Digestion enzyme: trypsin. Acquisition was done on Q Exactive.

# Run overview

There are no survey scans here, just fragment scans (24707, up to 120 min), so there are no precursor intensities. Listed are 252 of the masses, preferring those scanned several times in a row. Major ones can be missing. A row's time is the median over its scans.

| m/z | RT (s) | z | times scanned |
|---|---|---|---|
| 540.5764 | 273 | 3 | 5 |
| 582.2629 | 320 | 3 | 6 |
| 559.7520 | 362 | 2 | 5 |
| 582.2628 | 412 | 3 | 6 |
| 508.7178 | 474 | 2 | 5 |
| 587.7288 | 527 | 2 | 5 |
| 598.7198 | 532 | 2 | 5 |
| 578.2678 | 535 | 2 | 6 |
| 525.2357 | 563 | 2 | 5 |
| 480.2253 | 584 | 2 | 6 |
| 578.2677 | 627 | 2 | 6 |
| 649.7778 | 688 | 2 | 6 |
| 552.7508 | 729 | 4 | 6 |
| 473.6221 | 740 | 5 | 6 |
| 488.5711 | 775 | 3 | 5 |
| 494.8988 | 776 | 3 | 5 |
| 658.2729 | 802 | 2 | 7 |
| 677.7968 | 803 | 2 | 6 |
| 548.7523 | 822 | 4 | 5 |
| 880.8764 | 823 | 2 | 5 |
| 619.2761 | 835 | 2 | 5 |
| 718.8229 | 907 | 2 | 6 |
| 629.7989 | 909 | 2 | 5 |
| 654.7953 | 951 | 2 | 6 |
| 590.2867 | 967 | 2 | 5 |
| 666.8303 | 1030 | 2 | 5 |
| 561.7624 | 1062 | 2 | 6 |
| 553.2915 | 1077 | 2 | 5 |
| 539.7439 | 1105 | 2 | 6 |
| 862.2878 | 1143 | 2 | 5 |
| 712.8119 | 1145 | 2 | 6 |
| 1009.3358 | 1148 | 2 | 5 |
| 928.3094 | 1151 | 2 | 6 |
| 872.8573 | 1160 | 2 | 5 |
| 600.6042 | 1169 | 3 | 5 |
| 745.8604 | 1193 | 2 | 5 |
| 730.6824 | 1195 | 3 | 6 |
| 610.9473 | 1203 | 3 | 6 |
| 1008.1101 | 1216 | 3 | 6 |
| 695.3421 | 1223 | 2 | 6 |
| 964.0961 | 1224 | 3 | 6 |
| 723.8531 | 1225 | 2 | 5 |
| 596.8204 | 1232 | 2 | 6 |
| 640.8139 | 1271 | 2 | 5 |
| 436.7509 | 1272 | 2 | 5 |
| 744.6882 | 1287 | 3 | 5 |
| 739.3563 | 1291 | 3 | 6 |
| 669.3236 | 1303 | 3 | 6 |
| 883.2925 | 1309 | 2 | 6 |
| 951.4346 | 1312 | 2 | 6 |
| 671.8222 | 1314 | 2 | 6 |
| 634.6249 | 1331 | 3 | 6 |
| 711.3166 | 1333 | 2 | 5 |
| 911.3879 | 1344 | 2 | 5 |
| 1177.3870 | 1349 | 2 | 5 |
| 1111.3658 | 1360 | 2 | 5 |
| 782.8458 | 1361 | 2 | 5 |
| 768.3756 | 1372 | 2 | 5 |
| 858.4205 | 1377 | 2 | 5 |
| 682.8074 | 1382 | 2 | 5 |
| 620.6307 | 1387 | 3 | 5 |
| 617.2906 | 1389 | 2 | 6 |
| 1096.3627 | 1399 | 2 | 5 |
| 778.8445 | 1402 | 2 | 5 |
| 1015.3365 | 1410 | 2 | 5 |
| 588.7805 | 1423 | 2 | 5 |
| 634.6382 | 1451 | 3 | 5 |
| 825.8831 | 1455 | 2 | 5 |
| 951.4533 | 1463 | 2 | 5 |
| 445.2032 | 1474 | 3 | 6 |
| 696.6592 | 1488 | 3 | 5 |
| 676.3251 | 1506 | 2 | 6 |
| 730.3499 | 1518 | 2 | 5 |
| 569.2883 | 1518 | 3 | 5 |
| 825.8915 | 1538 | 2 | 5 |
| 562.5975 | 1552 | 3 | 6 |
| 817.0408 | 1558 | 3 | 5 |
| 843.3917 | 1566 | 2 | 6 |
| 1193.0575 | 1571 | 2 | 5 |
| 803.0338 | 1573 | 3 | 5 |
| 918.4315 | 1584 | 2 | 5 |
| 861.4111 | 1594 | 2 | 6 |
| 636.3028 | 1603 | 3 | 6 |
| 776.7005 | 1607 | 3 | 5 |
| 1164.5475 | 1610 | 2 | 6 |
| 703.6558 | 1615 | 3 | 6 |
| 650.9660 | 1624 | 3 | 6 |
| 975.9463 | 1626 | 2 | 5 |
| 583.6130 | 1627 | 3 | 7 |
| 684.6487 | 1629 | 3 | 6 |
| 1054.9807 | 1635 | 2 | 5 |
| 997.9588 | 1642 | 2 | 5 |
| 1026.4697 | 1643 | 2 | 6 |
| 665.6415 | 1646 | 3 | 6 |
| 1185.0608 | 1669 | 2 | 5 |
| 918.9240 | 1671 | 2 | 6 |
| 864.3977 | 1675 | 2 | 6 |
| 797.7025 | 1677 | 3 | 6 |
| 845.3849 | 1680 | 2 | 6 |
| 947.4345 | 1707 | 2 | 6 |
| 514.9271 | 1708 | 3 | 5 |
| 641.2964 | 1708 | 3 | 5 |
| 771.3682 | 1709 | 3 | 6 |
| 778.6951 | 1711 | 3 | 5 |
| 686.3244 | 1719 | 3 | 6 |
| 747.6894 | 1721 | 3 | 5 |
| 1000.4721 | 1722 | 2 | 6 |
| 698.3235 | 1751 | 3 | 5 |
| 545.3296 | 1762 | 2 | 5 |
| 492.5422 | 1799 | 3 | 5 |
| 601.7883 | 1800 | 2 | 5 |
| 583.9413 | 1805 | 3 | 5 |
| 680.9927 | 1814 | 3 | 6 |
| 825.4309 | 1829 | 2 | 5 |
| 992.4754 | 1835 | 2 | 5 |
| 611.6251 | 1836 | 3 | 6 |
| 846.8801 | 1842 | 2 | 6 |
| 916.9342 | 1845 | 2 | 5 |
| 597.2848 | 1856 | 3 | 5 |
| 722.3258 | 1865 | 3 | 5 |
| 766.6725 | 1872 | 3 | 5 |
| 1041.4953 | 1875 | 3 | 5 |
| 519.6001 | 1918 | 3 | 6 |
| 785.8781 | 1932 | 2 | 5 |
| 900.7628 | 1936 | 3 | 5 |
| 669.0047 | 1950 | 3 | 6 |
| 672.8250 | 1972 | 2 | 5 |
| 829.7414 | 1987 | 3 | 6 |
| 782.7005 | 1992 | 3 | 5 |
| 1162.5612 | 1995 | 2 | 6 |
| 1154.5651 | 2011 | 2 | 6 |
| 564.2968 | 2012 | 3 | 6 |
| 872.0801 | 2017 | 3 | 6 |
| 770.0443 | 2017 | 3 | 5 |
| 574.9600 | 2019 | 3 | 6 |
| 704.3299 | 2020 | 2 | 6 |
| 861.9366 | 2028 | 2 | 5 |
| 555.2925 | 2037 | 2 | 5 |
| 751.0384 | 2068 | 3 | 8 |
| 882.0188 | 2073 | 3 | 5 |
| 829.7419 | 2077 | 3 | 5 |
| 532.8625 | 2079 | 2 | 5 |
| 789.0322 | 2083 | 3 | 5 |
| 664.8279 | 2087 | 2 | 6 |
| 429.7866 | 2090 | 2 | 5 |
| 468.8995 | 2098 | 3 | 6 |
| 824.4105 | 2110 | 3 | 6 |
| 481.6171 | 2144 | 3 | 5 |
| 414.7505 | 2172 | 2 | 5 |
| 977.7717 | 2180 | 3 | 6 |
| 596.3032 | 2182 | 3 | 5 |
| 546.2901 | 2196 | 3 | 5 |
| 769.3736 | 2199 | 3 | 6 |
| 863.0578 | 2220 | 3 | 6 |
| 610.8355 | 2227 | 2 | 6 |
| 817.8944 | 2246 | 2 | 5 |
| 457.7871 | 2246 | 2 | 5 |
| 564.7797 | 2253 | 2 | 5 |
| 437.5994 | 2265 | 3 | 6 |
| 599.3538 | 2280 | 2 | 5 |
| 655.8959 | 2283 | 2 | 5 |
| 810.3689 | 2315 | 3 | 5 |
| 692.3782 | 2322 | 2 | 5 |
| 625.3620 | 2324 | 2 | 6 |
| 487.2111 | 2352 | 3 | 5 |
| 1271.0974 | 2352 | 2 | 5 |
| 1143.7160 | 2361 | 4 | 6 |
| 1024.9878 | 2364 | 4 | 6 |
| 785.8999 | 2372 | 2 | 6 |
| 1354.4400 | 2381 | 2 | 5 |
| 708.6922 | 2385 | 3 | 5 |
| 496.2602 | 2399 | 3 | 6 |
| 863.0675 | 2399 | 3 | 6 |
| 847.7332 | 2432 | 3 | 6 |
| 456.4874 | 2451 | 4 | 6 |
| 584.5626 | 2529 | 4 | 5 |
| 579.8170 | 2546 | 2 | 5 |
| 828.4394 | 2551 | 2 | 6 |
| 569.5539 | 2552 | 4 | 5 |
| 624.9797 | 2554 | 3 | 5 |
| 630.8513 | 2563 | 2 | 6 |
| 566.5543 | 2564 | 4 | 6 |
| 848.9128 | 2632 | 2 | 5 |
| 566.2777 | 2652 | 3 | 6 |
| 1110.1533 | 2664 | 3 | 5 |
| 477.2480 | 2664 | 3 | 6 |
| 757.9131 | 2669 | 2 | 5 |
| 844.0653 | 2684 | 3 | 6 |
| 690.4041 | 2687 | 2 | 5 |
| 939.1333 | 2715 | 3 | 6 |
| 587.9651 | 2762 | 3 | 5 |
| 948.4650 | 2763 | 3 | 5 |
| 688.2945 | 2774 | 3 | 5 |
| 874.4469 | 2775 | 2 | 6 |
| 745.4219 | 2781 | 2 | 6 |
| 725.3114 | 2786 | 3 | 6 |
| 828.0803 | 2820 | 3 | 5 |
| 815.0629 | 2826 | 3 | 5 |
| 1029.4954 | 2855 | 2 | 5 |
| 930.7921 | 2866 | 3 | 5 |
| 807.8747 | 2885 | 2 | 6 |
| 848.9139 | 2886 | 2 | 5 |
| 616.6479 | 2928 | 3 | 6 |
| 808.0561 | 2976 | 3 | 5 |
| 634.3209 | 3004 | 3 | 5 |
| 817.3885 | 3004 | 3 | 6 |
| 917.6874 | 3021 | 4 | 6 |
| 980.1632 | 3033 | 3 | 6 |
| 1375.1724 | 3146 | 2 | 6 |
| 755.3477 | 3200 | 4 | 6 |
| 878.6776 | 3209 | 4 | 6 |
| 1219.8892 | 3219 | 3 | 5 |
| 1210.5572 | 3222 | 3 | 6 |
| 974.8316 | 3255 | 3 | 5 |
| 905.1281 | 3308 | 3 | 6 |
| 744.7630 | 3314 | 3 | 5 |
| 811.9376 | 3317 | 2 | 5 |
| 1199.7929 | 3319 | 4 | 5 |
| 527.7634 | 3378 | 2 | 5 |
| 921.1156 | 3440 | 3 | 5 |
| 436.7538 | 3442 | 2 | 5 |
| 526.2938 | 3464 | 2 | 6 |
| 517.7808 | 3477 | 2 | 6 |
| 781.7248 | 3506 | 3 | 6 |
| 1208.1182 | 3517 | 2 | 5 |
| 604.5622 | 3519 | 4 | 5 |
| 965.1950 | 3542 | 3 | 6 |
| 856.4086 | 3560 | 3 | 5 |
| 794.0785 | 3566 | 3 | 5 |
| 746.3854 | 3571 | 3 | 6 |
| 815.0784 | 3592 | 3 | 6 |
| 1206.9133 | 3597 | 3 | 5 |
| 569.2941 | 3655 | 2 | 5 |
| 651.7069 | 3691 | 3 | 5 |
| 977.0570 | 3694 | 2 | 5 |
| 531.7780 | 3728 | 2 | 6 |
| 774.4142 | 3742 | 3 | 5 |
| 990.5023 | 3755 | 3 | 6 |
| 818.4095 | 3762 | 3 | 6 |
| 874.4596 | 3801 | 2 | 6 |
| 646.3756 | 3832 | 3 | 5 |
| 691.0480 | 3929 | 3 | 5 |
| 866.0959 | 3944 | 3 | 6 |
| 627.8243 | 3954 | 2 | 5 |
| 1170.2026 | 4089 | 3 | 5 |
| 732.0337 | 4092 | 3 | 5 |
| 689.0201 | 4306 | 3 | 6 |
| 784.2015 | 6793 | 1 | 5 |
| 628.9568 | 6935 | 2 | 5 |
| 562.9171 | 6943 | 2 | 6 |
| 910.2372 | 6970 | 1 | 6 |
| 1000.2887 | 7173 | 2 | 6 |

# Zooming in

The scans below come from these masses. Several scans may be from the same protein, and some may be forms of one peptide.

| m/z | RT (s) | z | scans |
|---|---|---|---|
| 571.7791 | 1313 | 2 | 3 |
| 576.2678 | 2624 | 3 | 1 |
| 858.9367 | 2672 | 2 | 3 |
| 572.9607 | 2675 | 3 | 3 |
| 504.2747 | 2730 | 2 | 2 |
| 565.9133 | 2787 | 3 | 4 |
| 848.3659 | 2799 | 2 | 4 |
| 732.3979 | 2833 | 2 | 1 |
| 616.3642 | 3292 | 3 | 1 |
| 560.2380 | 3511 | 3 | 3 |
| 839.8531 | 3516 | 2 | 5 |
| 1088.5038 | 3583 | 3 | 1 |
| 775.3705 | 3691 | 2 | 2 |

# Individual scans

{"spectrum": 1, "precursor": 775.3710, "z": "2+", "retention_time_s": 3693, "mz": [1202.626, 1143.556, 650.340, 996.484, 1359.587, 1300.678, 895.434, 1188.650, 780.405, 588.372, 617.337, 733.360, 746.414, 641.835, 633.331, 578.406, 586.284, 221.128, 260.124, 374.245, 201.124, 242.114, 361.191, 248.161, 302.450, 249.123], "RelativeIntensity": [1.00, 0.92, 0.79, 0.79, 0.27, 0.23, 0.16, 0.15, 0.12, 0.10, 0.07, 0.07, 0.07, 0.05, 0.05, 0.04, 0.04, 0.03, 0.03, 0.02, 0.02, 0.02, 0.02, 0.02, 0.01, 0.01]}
Peptide matches: {"SATFFTDFANAMVK": "90%"}
Labelled peaks:
| m/z | ion |
|---|---|
| 1143.556 | y10 |
| 996.484 | y9 |
| 895.434 | y8 |
| 780.405 | y7 |
| 633.331 | y6 |
| 221.128 | internal-TF-CO |
| 260.124 | b3 |
| 242.114 | b3-H2O |
| 249.123 | internal-TF |

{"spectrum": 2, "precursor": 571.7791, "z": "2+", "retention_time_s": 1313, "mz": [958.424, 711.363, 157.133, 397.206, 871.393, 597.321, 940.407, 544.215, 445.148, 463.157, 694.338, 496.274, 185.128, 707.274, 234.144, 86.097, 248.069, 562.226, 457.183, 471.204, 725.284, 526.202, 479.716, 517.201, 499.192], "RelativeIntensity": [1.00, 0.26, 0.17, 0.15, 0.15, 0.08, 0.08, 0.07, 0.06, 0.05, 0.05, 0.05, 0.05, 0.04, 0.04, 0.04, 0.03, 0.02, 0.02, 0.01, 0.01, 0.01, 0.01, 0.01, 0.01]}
Peptide matches: {"AISC(+57.02)NTVYSK": "99%"}
Labelled peaks:
| m/z | ion |
|---|---|
| 958.424 | y8 |
| 711.363 | y6 |
| 157.133 | a2 |
| 397.206 | y3 |
| 871.393 | y7 |
| 597.321 | y5 |
| 940.407 | y8-H2O |
| 463.157 | internal-SC(+57.02)NT |
| 694.338 | y6-NH3 |
| 496.274 | y4 |
| 185.128 | b2 |
| 234.144 | y2 |
| 86.097 | imm L/I |
| 248.069 | internal-SC(+57.02) |
| 471.204 | y8-NH3^2 |
| 479.716 | y8^2 |

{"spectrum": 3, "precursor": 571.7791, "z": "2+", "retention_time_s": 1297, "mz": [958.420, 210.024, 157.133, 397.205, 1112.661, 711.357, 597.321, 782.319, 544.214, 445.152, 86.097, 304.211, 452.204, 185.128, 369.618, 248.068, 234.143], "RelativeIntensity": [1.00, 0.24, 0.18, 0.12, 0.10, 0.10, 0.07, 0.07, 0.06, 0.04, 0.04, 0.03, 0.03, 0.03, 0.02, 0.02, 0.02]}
Same precursor as scan 2 and at about the same time. The peaks in common include scan 2's b2, y2, y3, y5, y6 and y8.
Peptide matches: {"AISC(+57.02)NTVYSK": "99%"}
Labelled peaks:
| m/z | ion |
|---|---|
| 958.420 | y8 |
| 157.133 | a2 |
| 397.205 | y3 |
| 711.357 | y6 |
| 597.321 | y5 |
| 86.097 | imm L/I |
| 185.128 | b2 |
| 248.068 | internal-SC(+57.02) |
| 234.143 | y2 |

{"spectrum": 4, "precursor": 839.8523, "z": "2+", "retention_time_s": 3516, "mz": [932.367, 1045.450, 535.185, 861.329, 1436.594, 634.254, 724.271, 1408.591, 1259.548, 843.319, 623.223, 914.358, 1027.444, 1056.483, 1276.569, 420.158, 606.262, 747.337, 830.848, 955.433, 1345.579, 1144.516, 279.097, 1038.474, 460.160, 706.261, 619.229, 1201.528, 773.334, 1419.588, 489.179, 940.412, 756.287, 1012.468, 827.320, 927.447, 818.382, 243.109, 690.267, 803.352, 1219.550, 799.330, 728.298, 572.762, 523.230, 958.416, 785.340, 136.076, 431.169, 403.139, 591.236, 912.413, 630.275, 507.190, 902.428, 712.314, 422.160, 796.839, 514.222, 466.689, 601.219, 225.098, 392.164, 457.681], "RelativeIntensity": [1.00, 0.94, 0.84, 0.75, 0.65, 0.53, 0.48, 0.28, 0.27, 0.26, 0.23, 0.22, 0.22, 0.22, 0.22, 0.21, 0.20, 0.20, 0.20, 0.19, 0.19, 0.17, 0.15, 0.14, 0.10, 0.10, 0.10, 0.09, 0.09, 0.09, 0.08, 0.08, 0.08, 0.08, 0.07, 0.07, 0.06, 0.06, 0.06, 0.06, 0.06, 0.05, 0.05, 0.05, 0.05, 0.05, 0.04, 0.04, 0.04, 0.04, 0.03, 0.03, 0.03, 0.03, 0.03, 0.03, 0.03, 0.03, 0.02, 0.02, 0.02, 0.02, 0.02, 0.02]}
Peptide matches: {"C(+39.99)LYDVLAHTYGC(+57.02)HS": "70%"}
Labelled peaks:
| m/z | ion |
|---|---|
| 932.367 | y8 |
| 1045.450 | y9 |
| 535.185 | b4 |
| 861.329 | y7 |
| 1436.594 | b12 |
| 634.254 | b5 |
| 724.271 | y6 |
| 1259.548 | y11 |
| 843.319 | y7-H2O |
| 623.223 | y5 |
| 914.358 | y8-H2O |
| 1027.444 | y9-H2O |
| 1056.483 | b9 |
| 1276.569 | b11 |
| 420.158 | b3 |
| 606.262 | a5 |
| 747.337 | b6 |
| 830.848 | precursor-H2O^2 |
| 955.433 | b8 |
| 1144.516 | y10 |
| 279.097 | internal-YD |
| 1038.474 | b9-H2O |
| 460.160 | y4 |
| 706.261 | y6-H2O |
| 1201.528 | b10-H2O |
| 818.382 | b7 |
| 243.109 | y2 |
| 1219.550 | b10 |
| 572.762 | y10^2 |
| 523.230 | y9^2 |
| 136.076 | imm Y |
| 431.169 | y7^2 |
| 403.139 | y3 |
| 630.275 | y11^2 |
| 507.190 | a4 |
| 422.160 | y7-H2O^2 |
| 514.222 | y9-H2O^2 |
| 466.689 | y8^2 |
| 225.098 | y2-H2O |
| 392.164 | a3 |
| 457.681 | y8-H2O^2 |

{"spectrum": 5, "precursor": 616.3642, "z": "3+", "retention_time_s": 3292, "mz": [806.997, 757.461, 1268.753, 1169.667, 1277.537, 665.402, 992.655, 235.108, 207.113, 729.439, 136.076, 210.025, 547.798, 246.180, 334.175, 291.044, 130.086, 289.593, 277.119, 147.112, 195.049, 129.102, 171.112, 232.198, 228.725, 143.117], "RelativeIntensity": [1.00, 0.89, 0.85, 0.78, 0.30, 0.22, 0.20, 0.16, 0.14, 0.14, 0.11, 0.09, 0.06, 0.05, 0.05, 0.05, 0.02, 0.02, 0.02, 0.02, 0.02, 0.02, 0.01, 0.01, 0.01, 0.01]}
Peptide matches: {"YAVALVRPVSVAFEVVK": "90%"}
Labelled peaks:
| m/z | ion |
|---|---|
| 806.997 | y15^2 |
| 757.461 | y14^2 |
| 665.402 | y12^2 |
| 235.108 | b2 |
| 207.113 | a2 |
| 136.076 | imm Y |
| 246.180 | y2 |
| 334.175 | b3 |
| 130.086 | y1-NH3 |
| 277.119 | internal-FE |
| 147.112 | y1 |
| 129.102 | y1-H2O |
| 171.112 | internal-AV |
| 143.117 | internal-AV-CO |

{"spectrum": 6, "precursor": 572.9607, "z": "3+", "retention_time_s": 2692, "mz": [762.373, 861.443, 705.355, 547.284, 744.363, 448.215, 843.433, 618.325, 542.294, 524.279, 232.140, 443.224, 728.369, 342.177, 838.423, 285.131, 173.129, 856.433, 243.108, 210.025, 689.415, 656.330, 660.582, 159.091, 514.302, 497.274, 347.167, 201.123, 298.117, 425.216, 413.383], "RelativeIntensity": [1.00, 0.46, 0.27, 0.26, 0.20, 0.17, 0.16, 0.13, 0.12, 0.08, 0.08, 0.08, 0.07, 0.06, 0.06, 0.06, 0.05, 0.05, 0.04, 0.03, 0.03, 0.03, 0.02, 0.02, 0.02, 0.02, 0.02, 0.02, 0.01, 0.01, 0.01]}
Peptide matches: {"TVNQVWQVGSAVTDGR": "99%"}
Labelled peaks:
| m/z | ion |
|---|---|
| 762.373 | y8 |
| 861.443 | y9 |
| 705.355 | y7 |
| 547.284 | y5 |
| 744.363 | y8-H2O |
| 448.215 | y4 |
| 843.433 | y9-H2O |
| 618.325 | y6 |
| 542.294 | b5 |
| 524.279 | b5-H2O |
| 232.140 | y2 |
| 443.224 | b4 |
| 728.369 | b6 |
| 342.177 | internal-VNQ |
| 838.423 | b7-H2O |
| 173.129 | a2 |
| 856.433 | b7 |
| 243.108 | internal-NQ |
| 159.091 | imm W |
| 347.167 | y3 |
| 201.123 | b2 |
| 425.216 | b4-H2O |

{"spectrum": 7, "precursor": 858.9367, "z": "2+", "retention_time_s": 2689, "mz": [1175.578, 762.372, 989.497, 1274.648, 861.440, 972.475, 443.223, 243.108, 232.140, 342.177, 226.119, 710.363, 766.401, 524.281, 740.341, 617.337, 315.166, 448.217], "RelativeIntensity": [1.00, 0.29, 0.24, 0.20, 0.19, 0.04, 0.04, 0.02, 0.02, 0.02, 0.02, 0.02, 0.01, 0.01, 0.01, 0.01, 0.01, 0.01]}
The same neutral mass as scan 6, at another charge and at about the same time. The peaks in common include that scan's b4, y2, y4, y8 and y9.
Peptide matches: {"TVNQVWQVGSAVTDGR": "99%"}
Labelled peaks:
| m/z | ion |
|---|---|
| 1175.578 | y11 |
| 762.372 | y8 |
| 989.497 | y10 |
| 1274.648 | y12 |
| 861.440 | y9 |
| 972.475 | y10-NH3 |
| 443.223 | b4 |
| 243.108 | internal-NQ |
| 232.140 | y2 |
| 342.177 | internal-VNQ |
| 710.363 | b6-H2O |
| 524.281 | b5-H2O |
| 315.166 | b3 |
| 448.217 | y4 |

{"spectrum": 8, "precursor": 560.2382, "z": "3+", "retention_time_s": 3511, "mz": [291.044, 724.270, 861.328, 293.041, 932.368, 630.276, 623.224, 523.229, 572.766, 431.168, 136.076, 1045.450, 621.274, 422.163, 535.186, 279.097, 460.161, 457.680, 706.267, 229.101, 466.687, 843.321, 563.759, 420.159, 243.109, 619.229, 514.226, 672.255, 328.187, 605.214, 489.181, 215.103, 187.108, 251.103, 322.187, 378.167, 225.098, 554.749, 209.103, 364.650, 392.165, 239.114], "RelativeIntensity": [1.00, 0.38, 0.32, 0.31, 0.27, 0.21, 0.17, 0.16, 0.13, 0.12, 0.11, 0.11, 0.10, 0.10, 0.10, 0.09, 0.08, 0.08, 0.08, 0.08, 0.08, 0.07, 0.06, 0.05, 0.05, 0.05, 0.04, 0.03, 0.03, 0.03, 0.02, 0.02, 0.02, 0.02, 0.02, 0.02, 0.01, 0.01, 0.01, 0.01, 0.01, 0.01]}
Peptide matches: {"C(+39.99)LYDVLAHTYGC(+57.02)HS": "70%"}
Labelled peaks:
| m/z | ion |
|---|---|
| 724.270 | y6 |
| 861.328 | y7 |
| 932.368 | y8 |
| 630.276 | y11^2 |
| 623.224 | y5 |
| 523.229 | y9^2 |
| 572.766 | y10^2 |
| 431.168 | y7^2 |
| 136.076 | imm Y |
| 1045.450 | y9 |
| 621.274 | y11-H2O^2 |
| 422.163 | y7-H2O^2 |
| 535.186 | b4 |
| 279.097 | internal-YD |
| 460.161 | y4 |
| 457.680 | y8-H2O^2 |
| 706.267 | y6-H2O |
| 229.101 | a2 |
| 466.687 | y8^2 |
| 843.321 | y7-H2O |
| 563.759 | y10-H2O^2 |
| 420.159 | b3 |
| 243.109 | y2 |
| 514.226 | y9-H2O^2 |
| 328.187 | internal-DVL |
| 605.214 | y5-H2O |
| 215.103 | internal-DV |
| 187.108 | internal-DV-CO |
| 251.103 | internal-YD-CO |
| 322.187 | internal-LAH |
| 378.167 | internal-YDV |
| 225.098 | y2-H2O |
| 209.103 | internal-AH |
| 392.165 | a3 |
| 239.114 | internal-HT |

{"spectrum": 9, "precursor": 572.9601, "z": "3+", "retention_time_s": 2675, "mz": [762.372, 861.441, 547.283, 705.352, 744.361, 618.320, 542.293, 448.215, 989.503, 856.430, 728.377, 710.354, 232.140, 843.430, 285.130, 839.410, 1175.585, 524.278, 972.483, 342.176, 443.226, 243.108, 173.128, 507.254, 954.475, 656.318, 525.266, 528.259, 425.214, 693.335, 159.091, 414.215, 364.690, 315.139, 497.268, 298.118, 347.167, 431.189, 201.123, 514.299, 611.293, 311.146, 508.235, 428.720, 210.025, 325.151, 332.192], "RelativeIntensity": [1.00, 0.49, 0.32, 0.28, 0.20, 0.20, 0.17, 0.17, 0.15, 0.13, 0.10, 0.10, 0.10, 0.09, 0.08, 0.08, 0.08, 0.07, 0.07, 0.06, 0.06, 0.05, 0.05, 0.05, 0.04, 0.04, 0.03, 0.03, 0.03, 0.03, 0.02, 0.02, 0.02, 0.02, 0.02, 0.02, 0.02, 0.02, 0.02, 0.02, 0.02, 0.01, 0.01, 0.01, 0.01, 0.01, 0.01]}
The same neutral mass as scan 7, at another charge and at about the same time. Recurring here: that scan's b4, y2, y4, y8, y9, y10 and y11.
Peptide matches: {"TVNQVWQVGSAVTDGR": "99%"}
Labelled peaks:
| m/z | ion |
|---|---|
| 762.372 | y8 |
| 861.441 | y9 |
| 547.283 | y5 |
| 705.352 | y7 |
| 744.361 | y8-H2O |
| 618.320 | y6 |
| 542.293 | b5 |
| 448.215 | y4 |
| 989.503 | y10 |
| 856.430 | b7 |
| 728.377 | b6 |
| 232.140 | y2 |
| 843.430 | y9-H2O |
| 839.410 | b7-NH3 |
| 1175.585 | y11 |
| 524.278 | b5-H2O |
| 972.483 | y10-NH3 |
| 342.176 | internal-VNQ |
| 443.226 | b4 |
| 243.108 | internal-NQ |
| 173.128 | a2 |
| 525.266 | b5-NH3 |
| 528.259 | internal-NQVW |
| 425.214 | b4-H2O |
| 159.091 | imm W |
| 414.215 | internal-QVW |
| 347.167 | y3 |
| 431.189 | y4-NH3 |
| 201.123 | b2 |
| 514.299 | a5 |

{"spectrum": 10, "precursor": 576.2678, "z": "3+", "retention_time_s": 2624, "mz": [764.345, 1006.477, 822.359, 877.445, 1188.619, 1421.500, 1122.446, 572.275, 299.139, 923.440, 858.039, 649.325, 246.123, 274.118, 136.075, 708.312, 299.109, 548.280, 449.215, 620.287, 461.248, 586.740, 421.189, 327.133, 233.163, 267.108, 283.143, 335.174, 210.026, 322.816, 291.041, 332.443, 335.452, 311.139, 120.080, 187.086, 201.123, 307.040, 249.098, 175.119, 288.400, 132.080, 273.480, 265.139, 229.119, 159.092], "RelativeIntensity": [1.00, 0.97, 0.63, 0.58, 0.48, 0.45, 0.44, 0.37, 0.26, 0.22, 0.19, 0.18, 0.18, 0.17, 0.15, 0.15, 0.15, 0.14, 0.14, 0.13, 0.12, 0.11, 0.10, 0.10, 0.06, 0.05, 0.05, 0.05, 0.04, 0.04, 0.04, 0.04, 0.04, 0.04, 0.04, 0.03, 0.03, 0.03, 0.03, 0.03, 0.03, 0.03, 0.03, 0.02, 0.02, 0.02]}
Peptide matches: {"SWFYHELDSTSQAR": "98%"}
Labelled peaks:
| m/z | ion |
|---|---|
| 764.345 | y7 |
| 1006.477 | y9 |
| 877.445 | y8 |
| 572.275 | y10^2 |
| 649.325 | y6 |
| 246.123 | a2 |
| 274.118 | b2 |
| 136.075 | imm Y |
| 461.248 | y4 |
| 421.189 | b3 |
| 267.108 | internal-HE |
| 283.143 | internal-FY-CO |
| 311.139 | internal-FY |
| 120.080 | imm F |
| 201.123 | internal-LD-CO |
| 249.098 | internal-HE-H2O |
| 175.119 | y1 |
| 229.119 | internal-LD |
| 159.092 | imm W |

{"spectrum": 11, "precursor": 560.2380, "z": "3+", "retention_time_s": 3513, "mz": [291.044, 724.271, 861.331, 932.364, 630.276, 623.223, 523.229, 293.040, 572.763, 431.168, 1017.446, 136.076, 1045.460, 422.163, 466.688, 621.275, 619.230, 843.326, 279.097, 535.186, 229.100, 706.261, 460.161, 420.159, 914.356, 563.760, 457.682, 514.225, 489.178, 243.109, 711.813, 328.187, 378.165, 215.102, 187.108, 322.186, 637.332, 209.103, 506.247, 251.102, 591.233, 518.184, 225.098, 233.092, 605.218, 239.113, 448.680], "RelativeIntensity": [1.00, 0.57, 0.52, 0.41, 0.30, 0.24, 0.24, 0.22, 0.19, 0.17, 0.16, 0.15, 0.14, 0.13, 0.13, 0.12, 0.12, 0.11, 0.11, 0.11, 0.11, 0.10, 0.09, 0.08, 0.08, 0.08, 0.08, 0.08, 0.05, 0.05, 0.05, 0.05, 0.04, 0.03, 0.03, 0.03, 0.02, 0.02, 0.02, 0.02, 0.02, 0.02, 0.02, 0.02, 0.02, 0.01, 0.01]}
Peptide matches: {"C(+39.99)LYDVLAHTYGC(+57.02)HS": "75%"}
Labelled peaks:
| m/z | ion |
|---|---|
| 724.271 | y6 |
| 861.331 | y7 |
| 932.364 | y8 |
| 630.276 | y11^2 |
| 623.223 | y5 |
| 523.229 | y9^2 |
| 572.763 | y10^2 |
| 431.168 | y7^2 |
| 136.076 | imm Y |
| 1045.460 | y9 |
| 422.163 | y7-H2O^2 |
| 466.688 | y8^2 |
| 621.275 | y11-H2O^2 |
| 843.326 | y7-H2O |
| 279.097 | internal-YD |
| 535.186 | b4 |
| 229.100 | a2 |
| 706.261 | y6-H2O |
| 460.161 | y4 |
| 420.159 | b3 |
| 914.356 | y8-H2O |
| 563.760 | y10-H2O^2 |
| 457.682 | y8-H2O^2 |
| 514.225 | y9-H2O^2 |
| 243.109 | y2 |
| 711.813 | y12^2 |
| 328.187 | internal-DVL |
| 378.165 | internal-YDV |
| 215.102 | internal-DV |
| 187.108 | internal-DV-CO |
| 322.186 | internal-LAH |
| 209.103 | internal-AH |
| 251.102 | internal-YD-CO |
| 518.184 | internal-YGC(+57.02)H |
| 225.098 | y2-H2O |
| 605.218 | y5-H2O |
| 239.113 | internal-HT |

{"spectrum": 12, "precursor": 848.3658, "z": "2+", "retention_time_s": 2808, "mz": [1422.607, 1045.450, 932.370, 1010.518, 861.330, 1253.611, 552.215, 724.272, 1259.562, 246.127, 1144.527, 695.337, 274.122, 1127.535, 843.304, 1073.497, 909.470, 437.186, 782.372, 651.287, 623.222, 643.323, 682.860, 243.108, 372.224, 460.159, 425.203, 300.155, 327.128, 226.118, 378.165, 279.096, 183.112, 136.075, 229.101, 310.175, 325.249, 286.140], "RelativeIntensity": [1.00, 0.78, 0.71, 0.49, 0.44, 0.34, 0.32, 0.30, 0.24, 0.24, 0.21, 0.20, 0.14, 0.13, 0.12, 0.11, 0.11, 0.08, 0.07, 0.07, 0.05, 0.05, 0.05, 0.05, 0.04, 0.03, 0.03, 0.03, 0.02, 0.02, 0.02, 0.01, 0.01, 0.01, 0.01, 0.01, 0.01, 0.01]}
Peptide matches: {"C(+57.02)LYDVLAHTYGC(+57.02)HS": "99%"}
Labelled peaks:
| m/z | ion |
|---|---|
| 1422.607 | y12 |
| 1045.450 | y9 |
| 932.370 | y8 |
| 861.330 | y7 |
| 552.215 | b4 |
| 724.272 | y6 |
| 1259.562 | y11 |
| 246.127 | a2 |
| 1144.527 | y10 |
| 274.122 | b2 |
| 1073.497 | b9 |
| 437.186 | b3 |
| 651.287 | b5 |
| 623.222 | y5 |
| 243.108 | y2 |
| 460.159 | y4 |
| 378.165 | internal-YDV |
| 279.096 | internal-YD |
| 136.075 | imm Y |
Likely interfering peptide: VGESAGWTTIGNVDYK, 2+, precursor 848.91. Ions: b3 286.140, y2 310.175, y3 425.203, y6 695.337, y8 909.470, y9 1010.518, y11 1253.611

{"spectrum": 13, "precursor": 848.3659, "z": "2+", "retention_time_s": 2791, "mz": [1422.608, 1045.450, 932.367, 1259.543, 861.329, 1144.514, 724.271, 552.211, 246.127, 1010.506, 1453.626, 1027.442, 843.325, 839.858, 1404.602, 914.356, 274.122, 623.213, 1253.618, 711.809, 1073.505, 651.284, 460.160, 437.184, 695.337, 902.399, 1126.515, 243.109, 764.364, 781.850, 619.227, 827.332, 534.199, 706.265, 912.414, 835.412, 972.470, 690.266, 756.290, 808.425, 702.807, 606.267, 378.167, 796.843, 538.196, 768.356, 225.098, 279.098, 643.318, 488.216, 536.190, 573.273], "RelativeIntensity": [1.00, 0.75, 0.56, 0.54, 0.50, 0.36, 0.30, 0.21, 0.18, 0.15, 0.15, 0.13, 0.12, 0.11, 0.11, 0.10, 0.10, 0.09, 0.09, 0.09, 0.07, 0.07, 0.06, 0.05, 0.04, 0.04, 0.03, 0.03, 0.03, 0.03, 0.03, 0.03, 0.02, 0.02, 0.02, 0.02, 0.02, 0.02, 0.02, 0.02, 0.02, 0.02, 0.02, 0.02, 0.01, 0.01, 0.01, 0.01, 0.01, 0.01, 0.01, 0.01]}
The same precursor as scan 12 and at about the same time. Shared peaks include scan 12's y4, y6, y7, y8, y9, y10, y11 and y12.
Peptide matches: {"C(+57.02)LYDVLAHTYGC(+57.02)HS": "99%"}
Labelled peaks:
| m/z | ion |
|---|---|
| 1422.608 | y12 |
| 1045.450 | y9 |
| 932.367 | y8 |
| 1259.543 | y11 |
| 861.329 | y7 |
| 1144.514 | y10 |
| 724.271 | y6 |
| 552.211 | b4 |
| 246.127 | a2 |
| 1453.626 | b12 |
| 1027.442 | y9-H2O |
| 843.325 | y7-H2O |
| 839.858 | precursor-NH3^2 |
| 1404.602 | y12-H2O |
| 914.356 | y8-H2O |
| 274.122 | b2 |
| 711.809 | y12^2 |
| 1073.505 | b9 |
| 651.284 | b5 |
| 460.160 | y4 |
| 437.184 | b3 |
| 1126.515 | y10-H2O |
| 243.109 | y2 |
| 764.364 | b6 |
| 534.199 | b4-H2O |
| 706.265 | y6-H2O |
| 702.807 | y12-H2O^2 |
| 378.167 | internal-YDV |
| 768.356 | y13^2 |
| 225.098 | y2-H2O |
| 279.098 | internal-YD |

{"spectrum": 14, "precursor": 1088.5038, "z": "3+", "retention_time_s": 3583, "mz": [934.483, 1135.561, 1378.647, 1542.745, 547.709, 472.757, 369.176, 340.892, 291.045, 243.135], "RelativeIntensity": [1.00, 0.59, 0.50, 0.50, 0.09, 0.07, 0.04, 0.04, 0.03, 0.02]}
Peptide matches: {"DNAESELSM(+15.99)AIQASLETANADGRLHDTSGSR via the M+1 peak": "60%"}
Labelled peaks:
| m/z | ion |
|---|---|
| 1135.561 | y22^2 |
| 1378.647 | b26^2 |

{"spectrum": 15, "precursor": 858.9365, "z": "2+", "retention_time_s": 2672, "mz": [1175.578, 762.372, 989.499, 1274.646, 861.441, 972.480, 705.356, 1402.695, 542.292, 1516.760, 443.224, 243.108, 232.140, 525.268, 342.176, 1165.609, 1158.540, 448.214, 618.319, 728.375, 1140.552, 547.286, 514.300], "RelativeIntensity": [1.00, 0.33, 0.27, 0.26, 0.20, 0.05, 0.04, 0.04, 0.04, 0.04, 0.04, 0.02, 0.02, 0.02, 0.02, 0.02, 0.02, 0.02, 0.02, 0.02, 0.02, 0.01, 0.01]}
Same neutral mass as scan 9, in a different charge state and at about the same time. Shared peaks include scan 9's y4, y5, y6, y7, y8, y9, y10 and y11.
Peptide matches: {"TVNQVWQVGSAVTDGR": "99%"}
Labelled peaks:
| m/z | ion |
|---|---|
| 1175.578 | y11 |
| 762.372 | y8 |
| 989.499 | y10 |
| 1274.646 | y12 |
| 861.441 | y9 |
| 972.480 | y10-NH3 |
| 705.356 | y7 |
| 1402.695 | y13 |
| 542.292 | b5 |
| 1516.760 | y14 |
| 443.224 | b4 |
| 243.108 | internal-NQ |
| 232.140 | y2 |
| 525.268 | b5-NH3 |
| 342.176 | internal-VNQ |
| 448.214 | y4 |
| 618.319 | y6 |
| 728.375 | b6 |
| 547.286 | y5 |
| 514.300 | a5 |

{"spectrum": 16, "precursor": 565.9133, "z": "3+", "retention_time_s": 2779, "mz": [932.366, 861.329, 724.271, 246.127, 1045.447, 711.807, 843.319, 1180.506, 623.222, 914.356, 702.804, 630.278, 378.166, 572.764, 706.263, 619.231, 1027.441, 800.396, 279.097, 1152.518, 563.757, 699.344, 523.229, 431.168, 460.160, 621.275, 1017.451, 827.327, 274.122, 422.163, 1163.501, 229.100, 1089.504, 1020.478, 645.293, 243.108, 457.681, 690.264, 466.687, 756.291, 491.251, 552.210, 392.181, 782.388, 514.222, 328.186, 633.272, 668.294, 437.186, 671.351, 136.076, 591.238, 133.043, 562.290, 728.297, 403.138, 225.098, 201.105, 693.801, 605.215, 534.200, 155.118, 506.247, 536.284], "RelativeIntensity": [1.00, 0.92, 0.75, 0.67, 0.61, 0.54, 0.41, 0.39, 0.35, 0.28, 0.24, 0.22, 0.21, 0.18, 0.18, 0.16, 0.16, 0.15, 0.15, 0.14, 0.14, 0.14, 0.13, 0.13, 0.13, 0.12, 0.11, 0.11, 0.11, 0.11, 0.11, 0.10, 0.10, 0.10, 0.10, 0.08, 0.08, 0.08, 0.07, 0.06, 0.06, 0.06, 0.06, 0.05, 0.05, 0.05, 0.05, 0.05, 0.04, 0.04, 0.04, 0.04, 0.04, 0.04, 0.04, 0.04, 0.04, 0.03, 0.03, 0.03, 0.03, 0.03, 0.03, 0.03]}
The same neutral mass as scan 13, in a different charge state and at about the same time. Shared peaks include that scan's b4, y2, y4, y6, y7, y8, y9 and y12^2.
Peptide matches: {"C(+57.02)LYDVLAHTYGC(+57.02)HS": "99%"}
Labelled peaks:
| m/z | ion |
|---|---|
| 932.366 | y8 |
| 861.329 | y7 |
| 724.271 | y6 |
| 246.127 | a2 |
| 1045.447 | y9 |
| 711.807 | y12^2 |
| 843.319 | y7-H2O |
| 623.222 | y5 |
| 914.356 | y8-H2O |
| 702.804 | y12-H2O^2 |
| 630.278 | y11^2 |
| 378.166 | internal-YDV |
| 572.764 | y10^2 |
| 706.263 | y6-H2O |
| 1027.441 | y9-H2O |
| 279.097 | internal-YD |
| 563.757 | y10-H2O^2 |
| 523.229 | y9^2 |
| 431.168 | y7^2 |
| 460.160 | y4 |
| 621.275 | y11-H2O^2 |
| 274.122 | b2 |
| 422.163 | y7-H2O^2 |
| 243.108 | y2 |
| 457.681 | y8-H2O^2 |
| 466.687 | y8^2 |
| 491.251 | internal-LYDV |
| 552.210 | b4 |
| 392.181 | internal-LYD |
| 514.222 | y9-H2O^2 |
| 328.186 | internal-DVL |
| 633.272 | b5-H2O |
| 437.186 | b3 |
| 136.076 | imm Y |
| 133.043 | a1 |
| 403.138 | y3 |
| 225.098 | y2-H2O |
| 605.215 | y5-H2O |
| 534.200 | b4-H2O |

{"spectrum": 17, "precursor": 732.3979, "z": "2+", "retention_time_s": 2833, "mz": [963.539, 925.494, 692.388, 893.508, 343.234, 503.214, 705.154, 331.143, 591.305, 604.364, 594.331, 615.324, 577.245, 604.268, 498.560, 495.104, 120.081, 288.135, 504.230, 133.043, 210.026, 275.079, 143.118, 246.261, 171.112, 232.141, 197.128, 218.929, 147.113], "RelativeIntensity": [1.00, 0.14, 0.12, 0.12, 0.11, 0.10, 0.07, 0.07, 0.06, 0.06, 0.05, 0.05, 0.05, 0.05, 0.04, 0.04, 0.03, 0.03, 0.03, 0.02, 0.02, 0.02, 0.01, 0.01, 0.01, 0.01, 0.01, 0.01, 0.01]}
Peptide matches: {"GLC(+57.02)GIATVVSYPVK": "90%"}
Labelled peaks:
| m/z | ion |
|---|---|
| 963.539 | y9 |
| 692.388 | y6 |
| 343.234 | y3 |
| 331.143 | b3 |
| 133.043 | imm C(cam) |
| 143.118 | a2 |
| 171.112 | b2 |
| 197.128 | internal-PV |
| 147.113 | y1 |

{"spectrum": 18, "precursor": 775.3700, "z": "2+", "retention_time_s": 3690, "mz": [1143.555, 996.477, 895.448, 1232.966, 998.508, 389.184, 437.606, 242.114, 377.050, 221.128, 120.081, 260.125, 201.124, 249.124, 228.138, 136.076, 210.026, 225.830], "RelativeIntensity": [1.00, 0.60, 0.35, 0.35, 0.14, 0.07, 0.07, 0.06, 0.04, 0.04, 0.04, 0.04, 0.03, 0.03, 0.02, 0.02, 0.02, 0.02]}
The same precursor as scan 1 and at about the same time. Shared peaks include scan 1's b3, y8, y9 and y10.
Peptide matches: {"SATFFTDFANAMVK": "90%"}
Labelled peaks:
| m/z | ion |
|---|---|
| 1143.555 | y10 |
| 996.477 | y9 |
| 895.448 | y8 |
| 389.184 | b4-H2O |
| 242.114 | b3-H2O |
| 221.128 | internal-TF-CO |
| 120.081 | imm F |
| 260.125 | b3 |
| 249.124 | internal-TF |

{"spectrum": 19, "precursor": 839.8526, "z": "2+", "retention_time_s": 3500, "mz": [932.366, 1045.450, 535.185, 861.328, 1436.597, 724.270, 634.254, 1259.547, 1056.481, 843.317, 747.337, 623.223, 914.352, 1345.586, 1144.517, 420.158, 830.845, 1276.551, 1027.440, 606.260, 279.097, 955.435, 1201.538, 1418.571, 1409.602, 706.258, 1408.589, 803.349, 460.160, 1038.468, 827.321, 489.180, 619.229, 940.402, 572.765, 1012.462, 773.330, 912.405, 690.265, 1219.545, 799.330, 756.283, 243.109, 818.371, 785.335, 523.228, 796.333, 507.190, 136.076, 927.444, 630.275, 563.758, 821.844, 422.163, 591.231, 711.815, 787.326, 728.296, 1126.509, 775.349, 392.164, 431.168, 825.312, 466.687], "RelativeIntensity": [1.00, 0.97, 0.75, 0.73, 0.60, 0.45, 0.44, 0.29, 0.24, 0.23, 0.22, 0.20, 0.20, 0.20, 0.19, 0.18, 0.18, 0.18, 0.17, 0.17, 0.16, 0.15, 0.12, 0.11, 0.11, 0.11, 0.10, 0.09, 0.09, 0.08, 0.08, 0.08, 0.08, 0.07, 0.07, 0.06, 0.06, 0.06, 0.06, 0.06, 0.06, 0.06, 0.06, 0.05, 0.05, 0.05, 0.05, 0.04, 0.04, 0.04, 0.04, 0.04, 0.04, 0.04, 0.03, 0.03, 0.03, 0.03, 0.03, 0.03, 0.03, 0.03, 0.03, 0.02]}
Against scan 12, this peptide measures about 17.03 Da lighter. The peaks in common include that scan's y4, y5, y6, y7, y8, y9, y10 and y11. Moved by the same mass: scan 12's b3 to 420.158, b4 to 535.185, b5 to 634.254, b9 to 1056.481.
Peptide matches: {"C(+39.99)LYDVLAHTYGC(+57.02)HS": "75%"}
Labelled peaks:
| m/z | ion |
|---|---|
| 932.366 | y8 |
| 1045.450 | y9 |
| 535.185 | b4 |
| 861.328 | y7 |
| 1436.597 | b12 |
| 724.270 | y6 |
| 634.254 | b5 |
| 1259.547 | y11 |
| 1056.481 | b9 |
| 843.317 | y7-H2O |
| 747.337 | b6 |
| 623.223 | y5 |
| 914.352 | y8-H2O |
| 1144.517 | y10 |
| 420.158 | b3 |
| 830.845 | precursor-H2O^2 |
| 1027.440 | y9-H2O |
| 606.260 | a5 |
| 279.097 | internal-YD |
| 955.435 | b8 |
| 1201.538 | b10-H2O |
| 706.258 | y6-H2O |
| 460.160 | y4 |
| 1038.468 | b9-H2O |
| 572.765 | y10^2 |
| 1219.545 | b10 |
| 243.109 | y2 |
| 818.371 | b7 |
| 523.228 | y9^2 |
| 507.190 | a4 |
| 136.076 | imm Y |
| 927.444 | a8 |
| 630.275 | y11^2 |
| 563.758 | y10-H2O^2 |
| 422.163 | y7-H2O^2 |
| 787.326 | b13^2 |
| 1126.509 | y10-H2O |
| 392.164 | a3 |
| 431.168 | y7^2 |
| 466.687 | y8^2 |

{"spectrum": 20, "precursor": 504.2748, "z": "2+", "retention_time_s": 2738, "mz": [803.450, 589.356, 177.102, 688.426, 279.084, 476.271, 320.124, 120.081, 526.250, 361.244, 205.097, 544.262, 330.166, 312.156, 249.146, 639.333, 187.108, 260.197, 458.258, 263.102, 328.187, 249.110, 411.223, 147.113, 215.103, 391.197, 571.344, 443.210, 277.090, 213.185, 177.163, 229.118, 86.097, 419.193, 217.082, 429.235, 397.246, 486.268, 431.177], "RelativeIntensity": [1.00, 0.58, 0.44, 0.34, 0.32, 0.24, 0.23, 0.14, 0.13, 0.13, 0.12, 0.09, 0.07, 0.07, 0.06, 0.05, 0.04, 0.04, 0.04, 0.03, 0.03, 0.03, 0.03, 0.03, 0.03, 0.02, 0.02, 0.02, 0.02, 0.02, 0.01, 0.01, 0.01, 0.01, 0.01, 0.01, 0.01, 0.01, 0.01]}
Peptide matches: {"GFDVIDTIK": "99%"}
Labelled peaks:
| m/z | ion |
|---|---|
| 803.450 | y7 |
| 589.356 | y5 |
| 177.102 | a2 |
| 688.426 | y6 |
| 476.271 | y4 |
| 320.124 | b3 |
| 120.081 | imm F |
| 361.244 | y3 |
| 205.097 | b2 |
| 330.166 | internal-IDT |
| 312.156 | internal-IDT-H2O |
| 187.108 | internal-DV-CO |
| 260.197 | y2 |
| 458.258 | y4-H2O |
| 263.102 | internal-FD |
| 328.187 | internal-DVI |
| 147.113 | y1 |
| 215.103 | internal-DV |
| 391.197 | a4 |
| 571.344 | y5-H2O |
| 229.118 | internal-ID |
| 86.097 | imm L/I |
| 419.193 | b4 |
| 217.082 | internal-DT |
| 429.235 | internal-VIDT |

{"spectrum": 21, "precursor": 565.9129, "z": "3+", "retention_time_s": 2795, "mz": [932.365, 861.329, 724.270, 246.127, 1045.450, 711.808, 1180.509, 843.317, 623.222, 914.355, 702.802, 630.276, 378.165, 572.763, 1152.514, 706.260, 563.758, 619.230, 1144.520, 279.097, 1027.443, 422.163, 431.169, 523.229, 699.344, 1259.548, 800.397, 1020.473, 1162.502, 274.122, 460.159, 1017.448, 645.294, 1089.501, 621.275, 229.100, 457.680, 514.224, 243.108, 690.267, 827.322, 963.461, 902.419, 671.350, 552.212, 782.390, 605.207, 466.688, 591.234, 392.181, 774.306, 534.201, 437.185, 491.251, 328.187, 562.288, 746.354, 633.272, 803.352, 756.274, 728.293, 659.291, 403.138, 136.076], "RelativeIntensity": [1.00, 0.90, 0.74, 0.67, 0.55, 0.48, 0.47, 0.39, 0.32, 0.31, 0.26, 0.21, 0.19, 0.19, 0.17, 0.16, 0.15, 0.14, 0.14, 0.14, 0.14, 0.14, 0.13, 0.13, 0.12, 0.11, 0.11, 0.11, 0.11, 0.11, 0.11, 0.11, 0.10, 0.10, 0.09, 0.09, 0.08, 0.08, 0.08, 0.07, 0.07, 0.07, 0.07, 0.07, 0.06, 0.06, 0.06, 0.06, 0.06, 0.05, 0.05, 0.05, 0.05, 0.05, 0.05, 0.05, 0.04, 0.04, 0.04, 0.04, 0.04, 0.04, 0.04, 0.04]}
The same neutral mass as scan 12, at another charge and at about the same time. Recurring here: scan 12's y4, y5, y6, y7, y8, y9, y10 and y11.
Peptide matches: {"C(+57.02)LYDVLAHTYGC(+57.02)HS": "99%"}
Labelled peaks:
| m/z | ion |
|---|---|
| 932.365 | y8 |
| 861.329 | y7 |
| 724.270 | y6 |
| 246.127 | a2 |
| 1045.450 | y9 |
| 711.808 | y12^2 |
| 843.317 | y7-H2O |
| 623.222 | y5 |
| 914.355 | y8-H2O |
| 702.802 | y12-H2O^2 |
| 630.276 | y11^2 |
| 378.165 | internal-YDV |
| 572.763 | y10^2 |
| 706.260 | y6-H2O |
| 563.758 | y10-H2O^2 |
| 1144.520 | y10 |
| 279.097 | internal-YD |
| 1027.443 | y9-H2O |
| 422.163 | y7-H2O^2 |
| 431.169 | y7^2 |
| 523.229 | y9^2 |
| 1259.548 | y11 |
| 274.122 | b2 |
| 460.159 | y4 |
| 621.275 | y11-H2O^2 |
| 457.680 | y8-H2O^2 |
| 514.224 | y9-H2O^2 |
| 243.108 | y2 |
| 552.212 | b4 |
| 605.207 | y5-H2O |
| 466.688 | y8^2 |
| 392.181 | internal-LYD |
| 534.201 | b4-H2O |
| 437.185 | b3 |
| 491.251 | internal-LYDV |
| 328.187 | internal-DVL |
| 746.354 | b6-H2O |
| 633.272 | b5-H2O |
| 403.138 | y3 |
| 136.076 | imm Y |

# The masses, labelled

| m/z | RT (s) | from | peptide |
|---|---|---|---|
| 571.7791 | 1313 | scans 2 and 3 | AISC(+57.02)NTVYSK |
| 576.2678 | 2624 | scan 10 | SWFYHELDSTSQAR |
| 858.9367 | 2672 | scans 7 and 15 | TVNQVWQVGSAVTDGR |
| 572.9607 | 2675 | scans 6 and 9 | TVNQVWQVGSAVTDGR |
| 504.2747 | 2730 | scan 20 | GFDVIDTIK |
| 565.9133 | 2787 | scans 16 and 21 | C(+57.02)LYDVLAHTYGC(+57.02)HS |
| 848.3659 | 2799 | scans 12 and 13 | C(+57.02)LYDVLAHTYGC(+57.02)HS |
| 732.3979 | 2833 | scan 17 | GLC(+57.02)GIATVVSYPVK |
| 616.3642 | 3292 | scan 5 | YAVALVRPVSVAFEVVK |
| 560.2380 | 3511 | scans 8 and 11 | C(+39.99)LYDVLAHTYGC(+57.02)HS (uncertain) |
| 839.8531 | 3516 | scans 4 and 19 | C(+39.99)LYDVLAHTYGC(+57.02)HS (uncertain) |
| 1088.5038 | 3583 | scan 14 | DNAESELSM(+15.99)AIQASLETANADGRLHDTSGSR via the M+1 peak (uncertain) |
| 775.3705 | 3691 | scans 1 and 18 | SATFFTDFANAMVK |